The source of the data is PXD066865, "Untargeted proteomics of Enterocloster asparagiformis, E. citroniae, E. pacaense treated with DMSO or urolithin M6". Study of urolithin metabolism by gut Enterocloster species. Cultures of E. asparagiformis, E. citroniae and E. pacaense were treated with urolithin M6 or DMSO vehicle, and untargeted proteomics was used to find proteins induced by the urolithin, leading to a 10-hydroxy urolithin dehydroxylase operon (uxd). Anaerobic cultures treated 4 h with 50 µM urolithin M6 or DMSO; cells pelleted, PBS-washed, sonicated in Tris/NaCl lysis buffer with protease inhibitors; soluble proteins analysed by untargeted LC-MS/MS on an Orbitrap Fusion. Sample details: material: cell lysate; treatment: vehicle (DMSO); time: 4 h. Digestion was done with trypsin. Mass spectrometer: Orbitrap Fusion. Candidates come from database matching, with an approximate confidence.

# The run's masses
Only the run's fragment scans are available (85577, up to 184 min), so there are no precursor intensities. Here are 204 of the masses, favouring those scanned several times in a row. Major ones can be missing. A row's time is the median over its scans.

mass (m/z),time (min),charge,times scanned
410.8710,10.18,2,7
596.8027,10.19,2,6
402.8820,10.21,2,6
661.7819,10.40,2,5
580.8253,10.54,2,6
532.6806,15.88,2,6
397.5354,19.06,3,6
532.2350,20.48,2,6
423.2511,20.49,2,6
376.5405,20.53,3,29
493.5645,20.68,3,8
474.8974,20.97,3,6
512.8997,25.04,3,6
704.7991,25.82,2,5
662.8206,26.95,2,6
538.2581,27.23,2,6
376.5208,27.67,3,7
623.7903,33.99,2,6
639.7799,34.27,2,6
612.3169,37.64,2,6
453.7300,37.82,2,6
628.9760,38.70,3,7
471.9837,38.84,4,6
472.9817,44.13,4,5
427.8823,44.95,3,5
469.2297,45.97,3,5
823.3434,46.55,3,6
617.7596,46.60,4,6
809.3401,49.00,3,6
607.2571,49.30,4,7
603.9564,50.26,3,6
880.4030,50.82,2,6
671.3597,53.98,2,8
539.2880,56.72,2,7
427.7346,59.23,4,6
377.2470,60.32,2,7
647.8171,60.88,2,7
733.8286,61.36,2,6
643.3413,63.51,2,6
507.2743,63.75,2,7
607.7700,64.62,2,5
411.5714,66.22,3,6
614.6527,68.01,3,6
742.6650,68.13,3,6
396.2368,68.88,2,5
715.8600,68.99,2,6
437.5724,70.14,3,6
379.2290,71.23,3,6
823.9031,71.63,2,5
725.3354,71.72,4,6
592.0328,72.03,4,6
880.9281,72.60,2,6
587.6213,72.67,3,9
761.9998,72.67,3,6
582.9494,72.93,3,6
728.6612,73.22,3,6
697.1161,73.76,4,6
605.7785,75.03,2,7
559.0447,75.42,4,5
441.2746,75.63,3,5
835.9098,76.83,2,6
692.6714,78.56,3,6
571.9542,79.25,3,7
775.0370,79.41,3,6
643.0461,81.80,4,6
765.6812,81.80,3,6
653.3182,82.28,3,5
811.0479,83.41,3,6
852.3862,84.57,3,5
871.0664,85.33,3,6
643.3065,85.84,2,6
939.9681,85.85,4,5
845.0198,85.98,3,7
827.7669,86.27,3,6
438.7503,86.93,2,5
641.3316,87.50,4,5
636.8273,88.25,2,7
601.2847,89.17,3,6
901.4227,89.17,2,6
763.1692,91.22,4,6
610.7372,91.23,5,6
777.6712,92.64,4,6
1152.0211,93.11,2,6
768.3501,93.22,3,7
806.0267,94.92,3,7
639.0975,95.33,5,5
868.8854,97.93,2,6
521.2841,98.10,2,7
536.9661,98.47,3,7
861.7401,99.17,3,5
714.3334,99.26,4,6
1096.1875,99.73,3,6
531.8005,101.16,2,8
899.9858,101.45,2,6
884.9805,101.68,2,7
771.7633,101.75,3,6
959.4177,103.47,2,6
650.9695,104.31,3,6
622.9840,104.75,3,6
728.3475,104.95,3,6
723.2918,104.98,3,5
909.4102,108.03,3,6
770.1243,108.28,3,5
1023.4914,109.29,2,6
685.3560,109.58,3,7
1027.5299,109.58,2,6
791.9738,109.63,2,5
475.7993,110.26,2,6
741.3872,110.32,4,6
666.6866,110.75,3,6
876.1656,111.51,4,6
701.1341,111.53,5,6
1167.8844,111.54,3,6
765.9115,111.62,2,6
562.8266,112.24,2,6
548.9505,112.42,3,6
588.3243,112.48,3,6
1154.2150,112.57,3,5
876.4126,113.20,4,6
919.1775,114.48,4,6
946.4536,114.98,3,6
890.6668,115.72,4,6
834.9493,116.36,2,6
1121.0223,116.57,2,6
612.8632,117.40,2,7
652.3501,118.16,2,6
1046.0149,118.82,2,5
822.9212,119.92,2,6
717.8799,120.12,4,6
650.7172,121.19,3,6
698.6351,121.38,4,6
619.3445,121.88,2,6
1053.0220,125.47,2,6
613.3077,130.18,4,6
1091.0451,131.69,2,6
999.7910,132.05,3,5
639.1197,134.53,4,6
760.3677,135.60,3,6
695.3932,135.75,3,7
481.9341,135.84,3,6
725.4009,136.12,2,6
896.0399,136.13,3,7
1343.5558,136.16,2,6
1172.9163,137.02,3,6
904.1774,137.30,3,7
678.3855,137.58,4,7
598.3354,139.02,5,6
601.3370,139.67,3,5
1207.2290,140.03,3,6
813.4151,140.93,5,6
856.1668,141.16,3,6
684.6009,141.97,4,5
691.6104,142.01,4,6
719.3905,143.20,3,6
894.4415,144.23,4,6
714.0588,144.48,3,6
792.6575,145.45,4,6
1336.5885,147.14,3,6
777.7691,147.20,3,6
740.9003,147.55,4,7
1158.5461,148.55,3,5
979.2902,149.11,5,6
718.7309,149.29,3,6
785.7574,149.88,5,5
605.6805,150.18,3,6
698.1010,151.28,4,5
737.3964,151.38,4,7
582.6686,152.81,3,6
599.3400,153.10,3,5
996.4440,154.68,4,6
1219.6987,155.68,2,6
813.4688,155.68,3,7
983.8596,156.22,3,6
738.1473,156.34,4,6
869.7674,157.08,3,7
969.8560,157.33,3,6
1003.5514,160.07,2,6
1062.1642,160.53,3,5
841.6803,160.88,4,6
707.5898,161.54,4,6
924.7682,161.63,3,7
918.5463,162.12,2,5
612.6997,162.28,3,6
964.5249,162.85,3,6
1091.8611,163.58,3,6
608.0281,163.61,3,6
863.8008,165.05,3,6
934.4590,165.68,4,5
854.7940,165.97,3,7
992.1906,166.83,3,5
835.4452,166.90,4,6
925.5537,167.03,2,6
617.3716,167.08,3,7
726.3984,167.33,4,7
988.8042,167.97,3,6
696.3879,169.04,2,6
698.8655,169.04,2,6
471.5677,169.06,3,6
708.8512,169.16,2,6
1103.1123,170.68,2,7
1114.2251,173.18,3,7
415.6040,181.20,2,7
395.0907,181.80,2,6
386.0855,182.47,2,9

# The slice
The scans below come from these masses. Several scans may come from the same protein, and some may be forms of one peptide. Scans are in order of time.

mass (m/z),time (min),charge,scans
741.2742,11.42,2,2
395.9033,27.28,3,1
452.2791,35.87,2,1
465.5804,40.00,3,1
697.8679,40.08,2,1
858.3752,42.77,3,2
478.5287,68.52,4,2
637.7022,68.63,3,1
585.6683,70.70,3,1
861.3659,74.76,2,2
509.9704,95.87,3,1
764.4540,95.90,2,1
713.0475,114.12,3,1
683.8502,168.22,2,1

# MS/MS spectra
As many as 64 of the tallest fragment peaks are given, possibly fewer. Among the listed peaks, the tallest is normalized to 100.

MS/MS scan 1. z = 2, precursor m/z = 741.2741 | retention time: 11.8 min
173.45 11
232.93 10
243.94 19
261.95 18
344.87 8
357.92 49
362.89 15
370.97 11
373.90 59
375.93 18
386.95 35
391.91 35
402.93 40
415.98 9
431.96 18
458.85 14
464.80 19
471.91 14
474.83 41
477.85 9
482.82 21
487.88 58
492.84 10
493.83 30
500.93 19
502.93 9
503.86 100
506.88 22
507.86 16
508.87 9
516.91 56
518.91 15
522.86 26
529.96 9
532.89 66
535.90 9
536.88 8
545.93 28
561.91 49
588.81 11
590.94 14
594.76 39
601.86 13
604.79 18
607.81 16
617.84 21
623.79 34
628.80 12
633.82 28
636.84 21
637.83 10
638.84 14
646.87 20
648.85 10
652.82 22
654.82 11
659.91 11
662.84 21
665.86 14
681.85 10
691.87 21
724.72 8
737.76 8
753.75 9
Call: none found

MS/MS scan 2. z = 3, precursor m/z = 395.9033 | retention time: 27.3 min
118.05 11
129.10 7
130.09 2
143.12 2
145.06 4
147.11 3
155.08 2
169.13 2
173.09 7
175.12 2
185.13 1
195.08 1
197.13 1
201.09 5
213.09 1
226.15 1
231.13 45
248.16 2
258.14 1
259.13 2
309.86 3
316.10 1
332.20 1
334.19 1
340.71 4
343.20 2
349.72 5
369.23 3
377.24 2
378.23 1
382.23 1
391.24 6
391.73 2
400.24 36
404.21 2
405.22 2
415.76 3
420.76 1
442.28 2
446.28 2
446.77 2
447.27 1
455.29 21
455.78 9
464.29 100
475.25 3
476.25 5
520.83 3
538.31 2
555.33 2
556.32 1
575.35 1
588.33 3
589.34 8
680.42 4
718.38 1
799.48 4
Call: NQLKLLNNTK (confidence 0.50) or another sequence or form (confidence 0.50)
From: Uncharacterized protein (WMQ36_05825, A0ABV1D265, Enterocloster hominis), if the peptide is right
Annotated peaks:
| m/z | ion |
|---|---|
| 130.09 | y1-NH3 |
| 147.11 | y1 |
| 173.09 | y3-NH3^2+ |
| 231.13 | y2-NH3 |
| 248.16 | y2 |
| 343.20 | y6-NH3^2+ |
| 415.76 | y7^2+ |
| 476.25 | y4 |
| 589.34 | y5 |

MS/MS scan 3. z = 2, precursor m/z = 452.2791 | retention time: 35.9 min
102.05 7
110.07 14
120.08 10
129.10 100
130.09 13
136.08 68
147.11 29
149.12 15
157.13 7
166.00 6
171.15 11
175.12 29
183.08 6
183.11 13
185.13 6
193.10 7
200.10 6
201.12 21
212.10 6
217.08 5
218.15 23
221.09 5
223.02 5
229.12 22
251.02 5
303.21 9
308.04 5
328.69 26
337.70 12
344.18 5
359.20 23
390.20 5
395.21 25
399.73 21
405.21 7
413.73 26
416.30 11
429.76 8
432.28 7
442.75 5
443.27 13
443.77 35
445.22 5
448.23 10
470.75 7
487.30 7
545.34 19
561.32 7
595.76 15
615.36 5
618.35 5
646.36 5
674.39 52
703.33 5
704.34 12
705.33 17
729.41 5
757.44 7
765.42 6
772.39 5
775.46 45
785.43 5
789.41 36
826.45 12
Call: KTLETLAK (confidence 0.98)
From: RNA-binding protein KhpB (khpB, C0CT08, [Clostridium] asparagiforme)
Annotated peaks:
| m/z | ion |
|---|---|
| 102.05 | immonium E |
| 129.10 | y1-H2O |
| 130.09 | y1-NH3 |
| 147.11 | y1 |
| 201.12 | y2-NH3 |
| 218.15 | y2 |
| 344.18 | int. TLE |
| 432.28 | y4 |
| 443.27 | prec-H2O^2+ |
| 443.77 | prec-NH3^2+ |
| 561.32 | y5 |
| 757.44 | b7 |
| 775.46 | y7 |

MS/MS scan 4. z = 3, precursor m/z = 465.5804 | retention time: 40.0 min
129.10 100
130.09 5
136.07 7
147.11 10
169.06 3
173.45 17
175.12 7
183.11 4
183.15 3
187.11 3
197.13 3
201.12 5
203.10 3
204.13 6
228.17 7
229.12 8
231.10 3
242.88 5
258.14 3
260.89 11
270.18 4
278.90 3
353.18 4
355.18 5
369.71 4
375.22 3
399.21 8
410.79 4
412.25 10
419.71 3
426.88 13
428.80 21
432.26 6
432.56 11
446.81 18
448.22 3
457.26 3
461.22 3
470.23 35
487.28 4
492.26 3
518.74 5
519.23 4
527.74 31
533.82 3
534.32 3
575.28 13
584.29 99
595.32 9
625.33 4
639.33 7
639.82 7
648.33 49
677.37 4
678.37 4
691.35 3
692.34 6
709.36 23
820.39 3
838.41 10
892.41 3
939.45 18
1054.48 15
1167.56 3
Call: VKLDTENYREK (confidence 0.99)
From: RNA-binding protein KhpB (khpB, C0CT08, [Clostridium] asparagiforme)
Annotated peaks:
| m/z | ion |
|---|---|
| 129.10 | y1-H2O |
| 130.09 | y1-NH3 |
| 136.07 | immonium Y |
| 147.11 | y1 |
| 201.12 | int. LD-CO |
| 203.10 | int. TE-CO |
| 228.17 | b2 |
| 229.12 | int. LD |
| 231.10 | int. TE |
| 258.14 | y2-H2O |
| 355.18 | y5^2+ |
| 419.71 | y6^2+ |
| 432.26 | y3 |
| 432.56 | y10^3+ |
| 461.22 | y7-H2O^2+ |
| 470.23 | y7^2+ |
| 518.74 | y8-H2O^2+ |
| 519.23 | y8-NH3^2+ |
| 527.74 | y8^2+ |
| 575.28 | y9-H2O^2+ |
| 584.29 | y9^2+ |
| 595.32 | y4 |
| 639.33 | y10-H2O^2+ |
| 639.82 | y10-NH3^2+ |
| 648.33 | y10^2+ |
| 691.35 | y5-H2O |
| 692.34 | y5-NH3 |
| 709.36 | y5 |
| 820.39 | y6-H2O |
| 838.41 | y6 |
| 939.45 | y7 |
| 1054.48 | y8 |
| 1167.56 | y9 |

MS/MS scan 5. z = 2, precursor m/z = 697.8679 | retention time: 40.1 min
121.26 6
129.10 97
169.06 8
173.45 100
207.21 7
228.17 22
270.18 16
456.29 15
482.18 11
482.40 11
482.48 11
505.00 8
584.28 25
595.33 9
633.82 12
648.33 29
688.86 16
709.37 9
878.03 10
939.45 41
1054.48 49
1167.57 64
The same neutral mass as scan 4, in a different charge state and at about the same time. Shared peaks include scan 4's b2, y4, y5, y7, y8, y9, y9^2+ and y10^2+.
Call: VKLDTENYREK (confidence 0.99)
From: RNA-binding protein KhpB (khpB, C0CT08, [Clostridium] asparagiforme)
Annotated peaks:
| m/z | ion |
|---|---|
| 129.10 | y1-H2O |
| 228.17 | b2 |
| 456.29 | b4 |
| 584.28 | y9^2+ |
| 595.33 | y4 |
| 648.33 | y10^2+ |
| 688.86 | prec-H2O^2+ |
| 709.37 | y5 |
| 939.45 | y7 |
| 1054.48 | y8 |
| 1167.57 | y9 |

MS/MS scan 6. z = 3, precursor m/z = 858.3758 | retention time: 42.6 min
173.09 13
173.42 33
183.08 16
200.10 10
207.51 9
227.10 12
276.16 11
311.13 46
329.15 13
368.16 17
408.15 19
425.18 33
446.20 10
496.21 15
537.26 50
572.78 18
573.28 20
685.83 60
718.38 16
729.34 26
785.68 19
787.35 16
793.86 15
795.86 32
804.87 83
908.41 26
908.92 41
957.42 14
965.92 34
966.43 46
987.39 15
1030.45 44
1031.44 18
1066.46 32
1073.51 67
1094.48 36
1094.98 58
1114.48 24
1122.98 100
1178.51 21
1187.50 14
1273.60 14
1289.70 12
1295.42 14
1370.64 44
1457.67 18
Call: EAQGGAEDTQESPEAPEEGAGKEEK (confidence 0.99)
From: Protein GrpE (grpE, A0A3E2VP92, Enterocloster citroniae)
Annotated peaks:
| m/z | ion |
|---|---|
| 173.09 | a2 |
| 183.08 | b2-H2O |
| 200.10 | int. AQ |
| 227.10 | int. PE |
| 276.16 | y2 |
| 311.13 | b3-H2O |
| 329.15 | b3 |
| 368.16 | b4-H2O |
| 425.18 | b5-H2O |
| 496.21 | b6-H2O |
| 537.26 | y10^2+ |
| 572.78 | y11^2+ |
| 573.28 | y11^2+ iso1 |
| 685.83 | y13^2+ |
| 718.38 | y7 |
| 729.34 | y14^2+ |
| 793.86 | y15^2+ |
| 908.41 | y17^2+ |
| 908.92 | y17^2+ iso1 |
| 957.42 | y18-NH3^2+ |
| 965.92 | y18^2+ |
| 966.43 | y18^2+ iso1 |
| 987.39 | b10 |
| 1030.45 | y19^2+ |
| 1073.51 | y10 |
| 1094.48 | y21^2+ |
| 1094.98 | y21^2+ iso1 |
| 1114.48 | y22-NH3^2+ |
| 1122.98 | y22^2+ |
| 1178.51 | y23-NH3^2+ |
| 1273.60 | y12 |
| 1370.64 | y13 |
| 1457.67 | y14 |

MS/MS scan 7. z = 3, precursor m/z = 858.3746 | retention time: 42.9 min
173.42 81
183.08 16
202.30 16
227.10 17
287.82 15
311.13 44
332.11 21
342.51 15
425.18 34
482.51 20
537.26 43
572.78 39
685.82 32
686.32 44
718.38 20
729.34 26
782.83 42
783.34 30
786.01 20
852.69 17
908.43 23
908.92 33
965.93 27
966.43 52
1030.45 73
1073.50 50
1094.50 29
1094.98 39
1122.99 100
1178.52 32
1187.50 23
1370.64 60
Same precursor as scan 6 and at about the same time. Shared peaks include that scan's y11^2+, y13, y13^2+, y14^2+, y18^2+, y19^2+, y21^2+ and y22^2+.
Call: EAQGGAEDTQESPEAPEEGAGKEEK (confidence 0.90)
From: Protein GrpE (grpE, A0A3E2VP92, Enterocloster citroniae)
Annotated peaks:
| m/z | ion |
|---|---|
| 183.08 | b2-H2O |
| 227.10 | int. PE |
| 311.13 | b3-H2O |
| 425.18 | b5-H2O |
| 537.26 | y10^2+ |
| 572.78 | y11^2+ |
| 685.82 | y13^2+ |
| 686.32 | y13^2+ iso1 |
| 718.38 | y7 |
| 729.34 | y14^2+ |
| 852.69 | prec-NH3^3+ |
| 908.43 | y17^2+ |
| 965.93 | y18^2+ |
| 1030.45 | y19^2+ |
| 1073.50 | y10 |
| 1094.50 | y21^2+ |
| 1122.99 | y22^2+ |
| 1178.52 | y23-NH3^2+ |
| 1370.64 | y13 |

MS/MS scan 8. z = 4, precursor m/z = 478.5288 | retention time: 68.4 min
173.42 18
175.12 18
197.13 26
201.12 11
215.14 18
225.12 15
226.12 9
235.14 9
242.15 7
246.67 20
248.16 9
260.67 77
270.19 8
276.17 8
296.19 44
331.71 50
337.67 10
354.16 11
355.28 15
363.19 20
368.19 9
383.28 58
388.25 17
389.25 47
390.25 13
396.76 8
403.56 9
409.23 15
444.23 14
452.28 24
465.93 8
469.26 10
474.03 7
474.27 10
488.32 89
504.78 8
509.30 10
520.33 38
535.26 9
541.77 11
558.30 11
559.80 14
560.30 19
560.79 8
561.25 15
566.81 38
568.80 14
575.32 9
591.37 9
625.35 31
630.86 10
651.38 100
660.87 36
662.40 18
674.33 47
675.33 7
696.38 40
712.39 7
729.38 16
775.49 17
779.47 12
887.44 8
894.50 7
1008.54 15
Call: RIIHAALQNDKYVLTR (confidence 0.99)
From: RNA-binding protein KhpB (khpB, C0CT08, [Clostridium] asparagiforme)
Annotated peaks:
| m/z | ion |
|---|---|
| 175.12 | y1 |
| 197.13 | int. LT-H2O |
| 215.14 | int. LT |
| 242.15 | int. LQ |
| 260.67 | b4^2+ |
| 270.19 | b2 |
| 276.17 | y2 |
| 296.19 | b5^2+ |
| 331.71 | b6^2+ |
| 355.28 | a3 |
| 383.28 | b3 |
| 388.25 | b7^2+ |
| 389.25 | y3 |
| 452.28 | b8^2+ |
| 474.03 | prec-H2O^4+ |
| 474.27 | prec-NH3^4+ |
| 488.32 | y4 |
| 504.78 | y8^2+ |
| 509.30 | b9^2+ |
| 520.33 | b4 |
| 558.30 | b10-NH3^2+ |
| 559.80 | y9-H2O^2+ |
| 560.30 | y9-NH3^2+ |
| 566.81 | b10^2+ |
| 568.80 | y9^2+ |
| 591.37 | b5 |
| 625.35 | y10^2+ |
| 630.86 | b11^2+ |
| 651.38 | y5 |
| 660.87 | y11^2+ |
| 696.38 | y12^2+ |
| 712.39 | b12^2+ |
| 775.49 | b7 |
| 779.47 | y6 |
| 894.50 | y7 |
| 1008.54 | y8 |

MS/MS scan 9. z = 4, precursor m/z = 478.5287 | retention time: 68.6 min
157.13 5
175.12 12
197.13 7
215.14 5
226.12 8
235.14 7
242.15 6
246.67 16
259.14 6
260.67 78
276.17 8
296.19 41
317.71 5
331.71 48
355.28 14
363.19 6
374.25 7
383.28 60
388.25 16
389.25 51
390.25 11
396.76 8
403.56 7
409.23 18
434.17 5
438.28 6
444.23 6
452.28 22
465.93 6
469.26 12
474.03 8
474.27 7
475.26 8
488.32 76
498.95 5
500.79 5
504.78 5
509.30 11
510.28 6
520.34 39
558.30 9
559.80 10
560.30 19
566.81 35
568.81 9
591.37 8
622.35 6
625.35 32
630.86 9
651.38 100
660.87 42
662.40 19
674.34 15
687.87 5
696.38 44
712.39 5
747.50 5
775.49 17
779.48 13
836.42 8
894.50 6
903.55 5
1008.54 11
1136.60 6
Same precursor as scan 8 and at about the same time. Shared peaks include that scan's y6, y7, y8, y8^2+, y9^2+, y10^2+, y11^2+ and y12^2+.
Call: RIIHAALQNDKYVLTR (confidence 0.99)
From: RNA-binding protein KhpB (khpB, C0CT08, [Clostridium] asparagiforme)
Annotated peaks:
| m/z | ion |
|---|---|
| 175.12 | y1 |
| 197.13 | int. LT-H2O |
| 215.14 | int. LT |
| 242.15 | int. LQ |
| 259.14 | y2-NH3 |
| 260.67 | b4^2+ |
| 276.17 | y2 |
| 296.19 | b5^2+ |
| 331.71 | b6^2+ |
| 355.28 | a3 |
| 383.28 | b3 |
| 388.25 | b7^2+ |
| 389.25 | y3 |
| 452.28 | b8^2+ |
| 474.03 | prec-H2O^4+ |
| 474.27 | prec-NH3^4+ |
| 475.26 | b12^3+ |
| 488.32 | y4 |
| 500.79 | b9-NH3^2+ |
| 504.78 | y8^2+ |
| 509.30 | b9^2+ |
| 510.28 | y13^3+ |
| 520.34 | b4 |
| 558.30 | b10-NH3^2+ |
| 559.80 | y9-H2O^2+ |
| 560.30 | y9-NH3^2+ |
| 566.81 | b10^2+ |
| 568.81 | y9^2+ |
| 591.37 | b5 |
| 622.35 | b11-NH3^2+ |
| 625.35 | y10^2+ |
| 630.86 | b11^2+ |
| 651.38 | y5 |
| 660.87 | y11^2+ |
| 662.40 | b6 |
| 687.87 | y12-NH3^2+ |
| 696.38 | y12^2+ |
| 712.39 | b12^2+ |
| 747.50 | a7 |
| 775.49 | b7 |
| 779.48 | y6 |
| 894.50 | y7 |
| 903.55 | b8 |
| 1008.54 | y8 |
| 1136.60 | y9 |

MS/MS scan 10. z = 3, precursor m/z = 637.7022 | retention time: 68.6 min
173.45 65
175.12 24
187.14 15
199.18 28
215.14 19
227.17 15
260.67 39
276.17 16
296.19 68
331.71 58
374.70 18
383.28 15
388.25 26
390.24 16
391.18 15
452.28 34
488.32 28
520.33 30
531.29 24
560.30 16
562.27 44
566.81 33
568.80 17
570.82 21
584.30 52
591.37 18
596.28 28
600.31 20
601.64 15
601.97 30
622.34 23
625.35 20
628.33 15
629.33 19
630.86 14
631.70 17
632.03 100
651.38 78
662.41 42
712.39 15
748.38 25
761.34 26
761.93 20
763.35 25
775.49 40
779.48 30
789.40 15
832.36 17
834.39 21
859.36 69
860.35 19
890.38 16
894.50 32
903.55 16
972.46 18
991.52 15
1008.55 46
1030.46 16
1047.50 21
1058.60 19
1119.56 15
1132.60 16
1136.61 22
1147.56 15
Same neutral mass as scan 9, at another charge and at about the same time. Shared peaks include that scan's y4, y5, y6, y7, y8, y9, y9^2+ and y10^2+.
Call: RIIHAALQNDKYVLTR (confidence 0.99)
From: RNA-binding protein KhpB (khpB, C0CT08, [Clostridium] asparagiforme)
Annotated peaks:
| m/z | ion |
|---|---|
| 175.12 | y1 |
| 187.14 | int. LT-CO |
| 199.18 | int. II-CO |
| 215.14 | int. LT |
| 227.17 | int. II |
| 260.67 | b4^2+ |
| 276.17 | y2 |
| 296.19 | b5^2+ |
| 331.71 | b6^2+ |
| 383.28 | b3 |
| 388.25 | b7^2+ |
| 390.24 | y6^2+ |
| 452.28 | b8^2+ |
| 488.32 | y4 |
| 520.33 | b4 |
| 560.30 | y9-NH3^2+ |
| 566.81 | b10^2+ |
| 568.80 | y9^2+ |
| 591.37 | b5 |
| 625.35 | y10^2+ |
| 630.86 | b11^2+ |
| 631.70 | prec-H2O^3+ |
| 632.03 | prec-NH3^3+ |
| 651.38 | y5 |
| 662.41 | b6 |
| 712.39 | b12^2+ |
| 761.93 | b13^2+ |
| 775.49 | b7 |
| 779.48 | y6 |
| 894.50 | y7 |
| 903.55 | b8 |
| 991.52 | y8-NH3 |
| 1008.55 | y8 |
| 1119.56 | y9-NH3 |
| 1132.60 | b10 |
| 1136.61 | y9 |

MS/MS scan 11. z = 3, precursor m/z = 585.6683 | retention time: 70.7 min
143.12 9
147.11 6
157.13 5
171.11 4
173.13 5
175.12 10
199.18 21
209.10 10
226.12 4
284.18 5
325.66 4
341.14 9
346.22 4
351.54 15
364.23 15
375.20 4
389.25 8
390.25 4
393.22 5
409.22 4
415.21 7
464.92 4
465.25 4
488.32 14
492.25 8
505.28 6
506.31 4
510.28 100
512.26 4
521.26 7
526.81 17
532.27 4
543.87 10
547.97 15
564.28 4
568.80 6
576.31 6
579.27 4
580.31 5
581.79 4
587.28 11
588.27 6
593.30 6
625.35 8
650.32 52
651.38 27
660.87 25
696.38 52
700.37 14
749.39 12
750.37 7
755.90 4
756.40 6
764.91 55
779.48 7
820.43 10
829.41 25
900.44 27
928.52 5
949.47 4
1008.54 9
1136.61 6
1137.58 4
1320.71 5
Against scan 10, this peptide measures about 156.10 Da lighter. The peaks in common include scan 10's y4, y5, y6, y6^2+, y8, y9, y9^2+ and y10^2+. Moved by the same mass: that scan's b4 to 364.23 (b3 here), b6 to 506.31 (b5 here).
Call: IIHAALQNDKYVLTR (confidence 0.99)
From: RNA-binding protein KhpB (khpB, C0CT08, [Clostridium] asparagiforme)
Annotated peaks:
| m/z | ion |
|---|---|
| 175.12 | y1 |
| 199.18 | a2 |
| 346.22 | b3-H2O |
| 364.23 | b3 |
| 389.25 | y3 |
| 390.25 | y6^2+ |
| 393.22 | int. IHAA |
| 488.32 | y4 |
| 506.31 | b5 |
| 510.28 | y13^3+ |
| 547.97 | y14^3+ |
| 568.80 | y9^2+ |
| 625.35 | y10^2+ |
| 651.38 | y5 |
| 660.87 | y11^2+ |
| 696.38 | y12^2+ |
| 755.90 | y13-H2O^2+ |
| 756.40 | y13-NH3^2+ |
| 764.91 | y13^2+ |
| 779.48 | y6 |
| 1008.54 | y8 |
| 1136.61 | y9 |
| 1320.71 | y11 |

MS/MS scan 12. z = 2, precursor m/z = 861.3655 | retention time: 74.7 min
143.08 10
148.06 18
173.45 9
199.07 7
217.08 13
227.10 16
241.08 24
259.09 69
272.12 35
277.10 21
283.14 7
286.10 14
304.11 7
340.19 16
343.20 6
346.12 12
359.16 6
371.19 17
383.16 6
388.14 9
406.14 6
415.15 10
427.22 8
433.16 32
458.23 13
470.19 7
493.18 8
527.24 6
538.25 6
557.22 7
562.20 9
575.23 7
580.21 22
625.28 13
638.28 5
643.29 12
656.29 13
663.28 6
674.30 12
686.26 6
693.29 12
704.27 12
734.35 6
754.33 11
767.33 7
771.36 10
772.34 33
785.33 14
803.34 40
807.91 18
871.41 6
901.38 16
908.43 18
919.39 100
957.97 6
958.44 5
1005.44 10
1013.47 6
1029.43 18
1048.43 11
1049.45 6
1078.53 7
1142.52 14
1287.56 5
Call: AAEVSSEEPEISSEEE (confidence 0.99)
From: RNA-binding protein KhpB (khpB, C0CT08, [Clostridium] asparagiforme)
Annotated peaks:
| m/z | ion |
|---|---|
| 143.08 | b2 |
| 148.06 | y1 |
| 199.07 | int. SE-H2O |
| 217.08 | int. SE |
| 227.10 | int. EP |
| 259.09 | y2-H2O |
| 272.12 | b3 |
| 277.10 | y2 |
| 286.10 | int. SSE-H2O |
| 304.11 | int. SSE |
| 340.19 | int. PEI |
| 343.20 | a4 |
| 346.12 | int. SEE |
| 371.19 | b4 |
| 388.14 | y3-H2O |
| 406.14 | y3 |
| 427.22 | int. PEIS |
| 433.16 | int. SSEE |
| 458.23 | b5 |
| 493.18 | y4 |
| 527.24 | b6-H2O |
| 562.20 | y5-H2O |
| 580.21 | y5 |
| 643.29 | int. PEISSE |
| 656.29 | b7-H2O |
| 674.30 | b7 |
| 693.29 | y6 |
| 785.33 | b8-H2O |
| 803.34 | b8 |
| 901.38 | y8-H2O |
| 919.39 | y8 |
| 1029.43 | b10 |
| 1048.43 | y9 |
| 1142.52 | b11 |

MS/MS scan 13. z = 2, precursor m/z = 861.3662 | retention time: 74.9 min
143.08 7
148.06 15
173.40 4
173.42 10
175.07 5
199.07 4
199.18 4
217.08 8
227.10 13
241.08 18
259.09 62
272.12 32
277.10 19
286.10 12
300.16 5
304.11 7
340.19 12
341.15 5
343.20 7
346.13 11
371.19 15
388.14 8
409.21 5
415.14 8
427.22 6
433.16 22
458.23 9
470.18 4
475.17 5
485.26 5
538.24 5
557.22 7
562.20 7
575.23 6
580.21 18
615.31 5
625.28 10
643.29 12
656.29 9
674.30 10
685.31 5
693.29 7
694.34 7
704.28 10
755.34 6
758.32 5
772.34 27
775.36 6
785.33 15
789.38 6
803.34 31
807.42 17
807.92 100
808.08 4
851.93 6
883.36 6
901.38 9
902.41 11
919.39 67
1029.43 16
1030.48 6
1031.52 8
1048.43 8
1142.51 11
The same precursor as scan 12 and at about the same time. The peaks in common include that scan's b10, b11, y1, y2, y5, y6, y8 and y9.
Call: AAEVSSEEPEISSEEE (confidence 0.99)
From: RNA-binding protein KhpB (khpB, C0CT08, [Clostridium] asparagiforme)
Annotated peaks:
| m/z | ion |
|---|---|
| 143.08 | b2 |
| 148.06 | y1 |
| 175.07 | int. SS |
| 199.07 | int. SE-H2O |
| 217.08 | int. SE |
| 227.10 | int. EP |
| 259.09 | y2-H2O |
| 272.12 | b3 |
| 277.10 | y2 |
| 286.10 | int. SSE-H2O |
| 300.16 | int. AEV |
| 304.11 | int. SSE |
| 340.19 | int. PEI |
| 343.20 | a4 |
| 346.13 | int. SEE |
| 371.19 | b4 |
| 388.14 | y3-H2O |
| 427.22 | int. PEIS |
| 433.16 | int. SSEE |
| 458.23 | b5 |
| 475.17 | y4-H2O |
| 562.20 | y5-H2O |
| 580.21 | y5 |
| 643.29 | int. PEISSE |
| 656.29 | b7-H2O |
| 674.30 | b7 |
| 693.29 | y6 |
| 785.33 | b8-H2O |
| 803.34 | b8 |
| 901.38 | y8-H2O |
| 919.39 | y8 |
| 1029.43 | b10 |
| 1048.43 | y9 |
| 1142.51 | b11 |

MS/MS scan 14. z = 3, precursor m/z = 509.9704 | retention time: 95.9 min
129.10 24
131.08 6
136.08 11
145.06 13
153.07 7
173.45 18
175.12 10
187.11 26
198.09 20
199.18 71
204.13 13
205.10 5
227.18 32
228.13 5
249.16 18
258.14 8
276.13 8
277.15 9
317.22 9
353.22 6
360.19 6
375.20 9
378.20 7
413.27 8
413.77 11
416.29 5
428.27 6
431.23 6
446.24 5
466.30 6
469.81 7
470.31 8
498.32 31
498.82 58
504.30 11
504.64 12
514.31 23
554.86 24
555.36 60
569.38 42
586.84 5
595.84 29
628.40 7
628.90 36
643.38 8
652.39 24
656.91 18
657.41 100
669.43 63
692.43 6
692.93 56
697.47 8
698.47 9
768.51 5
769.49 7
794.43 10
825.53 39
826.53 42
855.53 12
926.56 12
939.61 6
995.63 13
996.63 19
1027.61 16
Call: GSAGFLGIGAKPAIIR (confidence 0.99)
From: RNA-binding protein KhpB (khpB, C0CT08, [Clostridium] asparagiforme)
Annotated peaks:
| m/z | ion |
|---|---|
| 145.06 | b2 |
| 175.12 | y1 |
| 198.09 | b3-H2O |
| 228.13 | int. GIG |
| 276.13 | int. AGF |
| 375.20 | int. GFLG |
| 413.27 | y8^2+ |
| 469.81 | y9^2+ |
| 470.31 | y9^2+ iso1 |
| 498.32 | y10^2+ |
| 554.86 | y11^2+ |
| 569.38 | y5 |
| 628.40 | y12^2+ |
| 656.91 | y13^2+ |
| 692.43 | y14^2+ |
| 697.47 | y6 |
| 768.51 | y7 |
| 825.53 | y8 |
| 995.63 | y10 |

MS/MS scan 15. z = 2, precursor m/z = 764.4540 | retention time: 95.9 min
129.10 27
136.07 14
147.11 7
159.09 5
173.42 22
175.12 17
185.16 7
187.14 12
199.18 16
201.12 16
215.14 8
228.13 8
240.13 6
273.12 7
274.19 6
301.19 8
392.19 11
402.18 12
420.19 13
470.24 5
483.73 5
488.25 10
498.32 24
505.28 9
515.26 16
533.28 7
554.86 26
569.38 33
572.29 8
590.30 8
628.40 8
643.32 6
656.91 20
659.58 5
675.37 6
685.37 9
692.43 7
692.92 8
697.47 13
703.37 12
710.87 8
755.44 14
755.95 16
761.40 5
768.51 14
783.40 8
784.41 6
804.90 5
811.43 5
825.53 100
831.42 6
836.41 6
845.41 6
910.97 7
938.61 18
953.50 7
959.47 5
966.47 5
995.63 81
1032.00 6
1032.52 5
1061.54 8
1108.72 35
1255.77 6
Same neutral mass as scan 14, at another charge and at about the same time. The peaks in common include scan 14's y7, y8, y10, y10^2+, y11^2+, y12^2+, y13^2+ and y14^2+.
Call: GSAGFLGIGAKPAIIR (confidence 0.99)
From: RNA-binding protein KhpB (khpB, C0CT08, [Clostridium] asparagiforme)
Annotated peaks:
| m/z | ion |
|---|---|
| 175.12 | y1 |
| 228.13 | int. GIG |
| 273.12 | b4 |
| 392.19 | a5 |
| 402.18 | b5-H2O |
| 420.19 | b5 |
| 498.32 | y10^2+ |
| 505.28 | a6 |
| 515.26 | b6-H2O |
| 533.28 | b6 |
| 554.86 | y11^2+ |
| 569.38 | y5 |
| 572.29 | b7-H2O |
| 590.30 | b7 |
| 628.40 | y12^2+ |
| 656.91 | y13^2+ |
| 685.37 | b8-H2O |
| 692.43 | y14^2+ |
| 692.92 | y14^2+ iso1 |
| 697.47 | y6 |
| 703.37 | b8 |
| 755.44 | prec-H2O^2+ |
| 755.95 | prec-NH3^2+ |
| 768.51 | y7 |
| 825.53 | y8 |
| 938.61 | y9 |
| 995.63 | y10 |
| 1108.72 | y11 |
| 1255.77 | y12 |

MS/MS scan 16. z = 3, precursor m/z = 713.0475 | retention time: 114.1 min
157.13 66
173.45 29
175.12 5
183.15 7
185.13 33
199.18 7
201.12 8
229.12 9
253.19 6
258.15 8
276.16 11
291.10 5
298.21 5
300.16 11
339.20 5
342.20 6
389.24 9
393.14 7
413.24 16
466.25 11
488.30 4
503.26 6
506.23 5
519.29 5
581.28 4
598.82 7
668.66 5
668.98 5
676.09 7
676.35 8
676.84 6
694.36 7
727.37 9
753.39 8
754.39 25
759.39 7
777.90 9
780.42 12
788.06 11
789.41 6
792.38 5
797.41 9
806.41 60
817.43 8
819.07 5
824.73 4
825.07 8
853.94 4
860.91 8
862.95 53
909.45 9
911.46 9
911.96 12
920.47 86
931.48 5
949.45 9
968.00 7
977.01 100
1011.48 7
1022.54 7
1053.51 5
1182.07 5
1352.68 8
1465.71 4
Call: ALIDLGTTSDKLEYEVIEK (confidence 0.99)
From: RNA-binding protein KhpB (khpB, C0CT08, [Clostridium] asparagiforme)
Annotated peaks:
| m/z | ion |
|---|---|
| 157.13 | a2 |
| 185.13 | b2 |
| 201.12 | int. ID-CO |
| 229.12 | int. ID |
| 258.15 | y2-H2O |
| 276.16 | y2 |
| 298.21 | b3 |
| 342.20 | int. LID |
| 389.24 | y3 |
| 413.24 | b4 |
| 488.30 | y4 |
| 503.26 | y8-NH3^2+ |
| 727.37 | y12^2+ |
| 777.90 | y13^2+ |
| 780.42 | y6 |
| 797.41 | y14-H2O^2+ |
| 806.41 | y14^2+ |
| 853.94 | y15-H2O^2+ |
| 862.95 | y15^2+ |
| 909.45 | y7 |
| 911.46 | y16-H2O^2+ |
| 911.96 | y16-H2O^2+ iso1 |
| 920.47 | y16^2+ |
| 968.00 | y17-H2O^2+ |
| 977.01 | y17^2+ |
| 1022.54 | y8 |

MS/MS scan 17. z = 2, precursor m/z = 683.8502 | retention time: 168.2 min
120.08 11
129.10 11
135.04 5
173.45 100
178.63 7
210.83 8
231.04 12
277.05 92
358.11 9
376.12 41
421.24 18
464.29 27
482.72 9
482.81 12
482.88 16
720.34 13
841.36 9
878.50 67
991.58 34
Call: C[+58.0055]DVLSDVIGLFK (confidence 0.90)
From: HAD superfamily hydrolase (TIGR01509 family) (ABID13_003545, A0AA41FKZ8, Enterocloster citroniae)
Annotated peaks:
| m/z | ion |
|---|---|
| 120.08 | immonium F |
| 129.10 | y1-H2O |
| 277.05 | b2 |
| 358.11 | b3-H2O |
| 376.12 | b3 |
| 464.29 | y4 |
| 878.50 | y8 |
| 991.58 | y9 |

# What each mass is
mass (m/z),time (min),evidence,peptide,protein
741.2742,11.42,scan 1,unknown,-
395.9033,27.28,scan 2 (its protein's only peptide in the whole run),NQLKLLNNTK (uncertain),"Uncharacterized protein (A0ABV1D265), if the peptide is right (rests on one peptide)"
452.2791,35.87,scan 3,KTLETLAK,khpB
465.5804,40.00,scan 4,VKLDTENYREK,khpB
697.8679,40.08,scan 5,VKLDTENYREK,khpB
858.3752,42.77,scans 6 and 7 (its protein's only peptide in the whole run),EAQGGAEDTQESPEAPEEGAGKEEK,grpE (rests on one peptide)
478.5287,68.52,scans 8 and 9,RIIHAALQNDKYVLTR,khpB
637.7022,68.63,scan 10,RIIHAALQNDKYVLTR,khpB
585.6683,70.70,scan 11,IIHAALQNDKYVLTR,khpB
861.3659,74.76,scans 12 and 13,AAEVSSEEPEISSEEE,khpB
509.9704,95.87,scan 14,GSAGFLGIGAKPAIIR,khpB
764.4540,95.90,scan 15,GSAGFLGIGAKPAIIR,khpB
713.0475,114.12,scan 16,ALIDLGTTSDKLEYEVIEK,khpB
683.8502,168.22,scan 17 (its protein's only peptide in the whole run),C[+58.0055]DVLSDVIGLFK,HAD superfamily hydrolase (TIGR01509 family) (A0AA41FKZ8) (rests on one peptide)

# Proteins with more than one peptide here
- Scans 3, 4, 5, 8, 9, 10, 11, 12, 13, 14, 15 and 16: 7 peptides of RNA-binding protein KhpB (khpB, C0CT08, [Clostridium] asparagiforme). These scans cover residues 18-52, 132-142, 145-152, 176-191 and 255-270 of its 270 residues.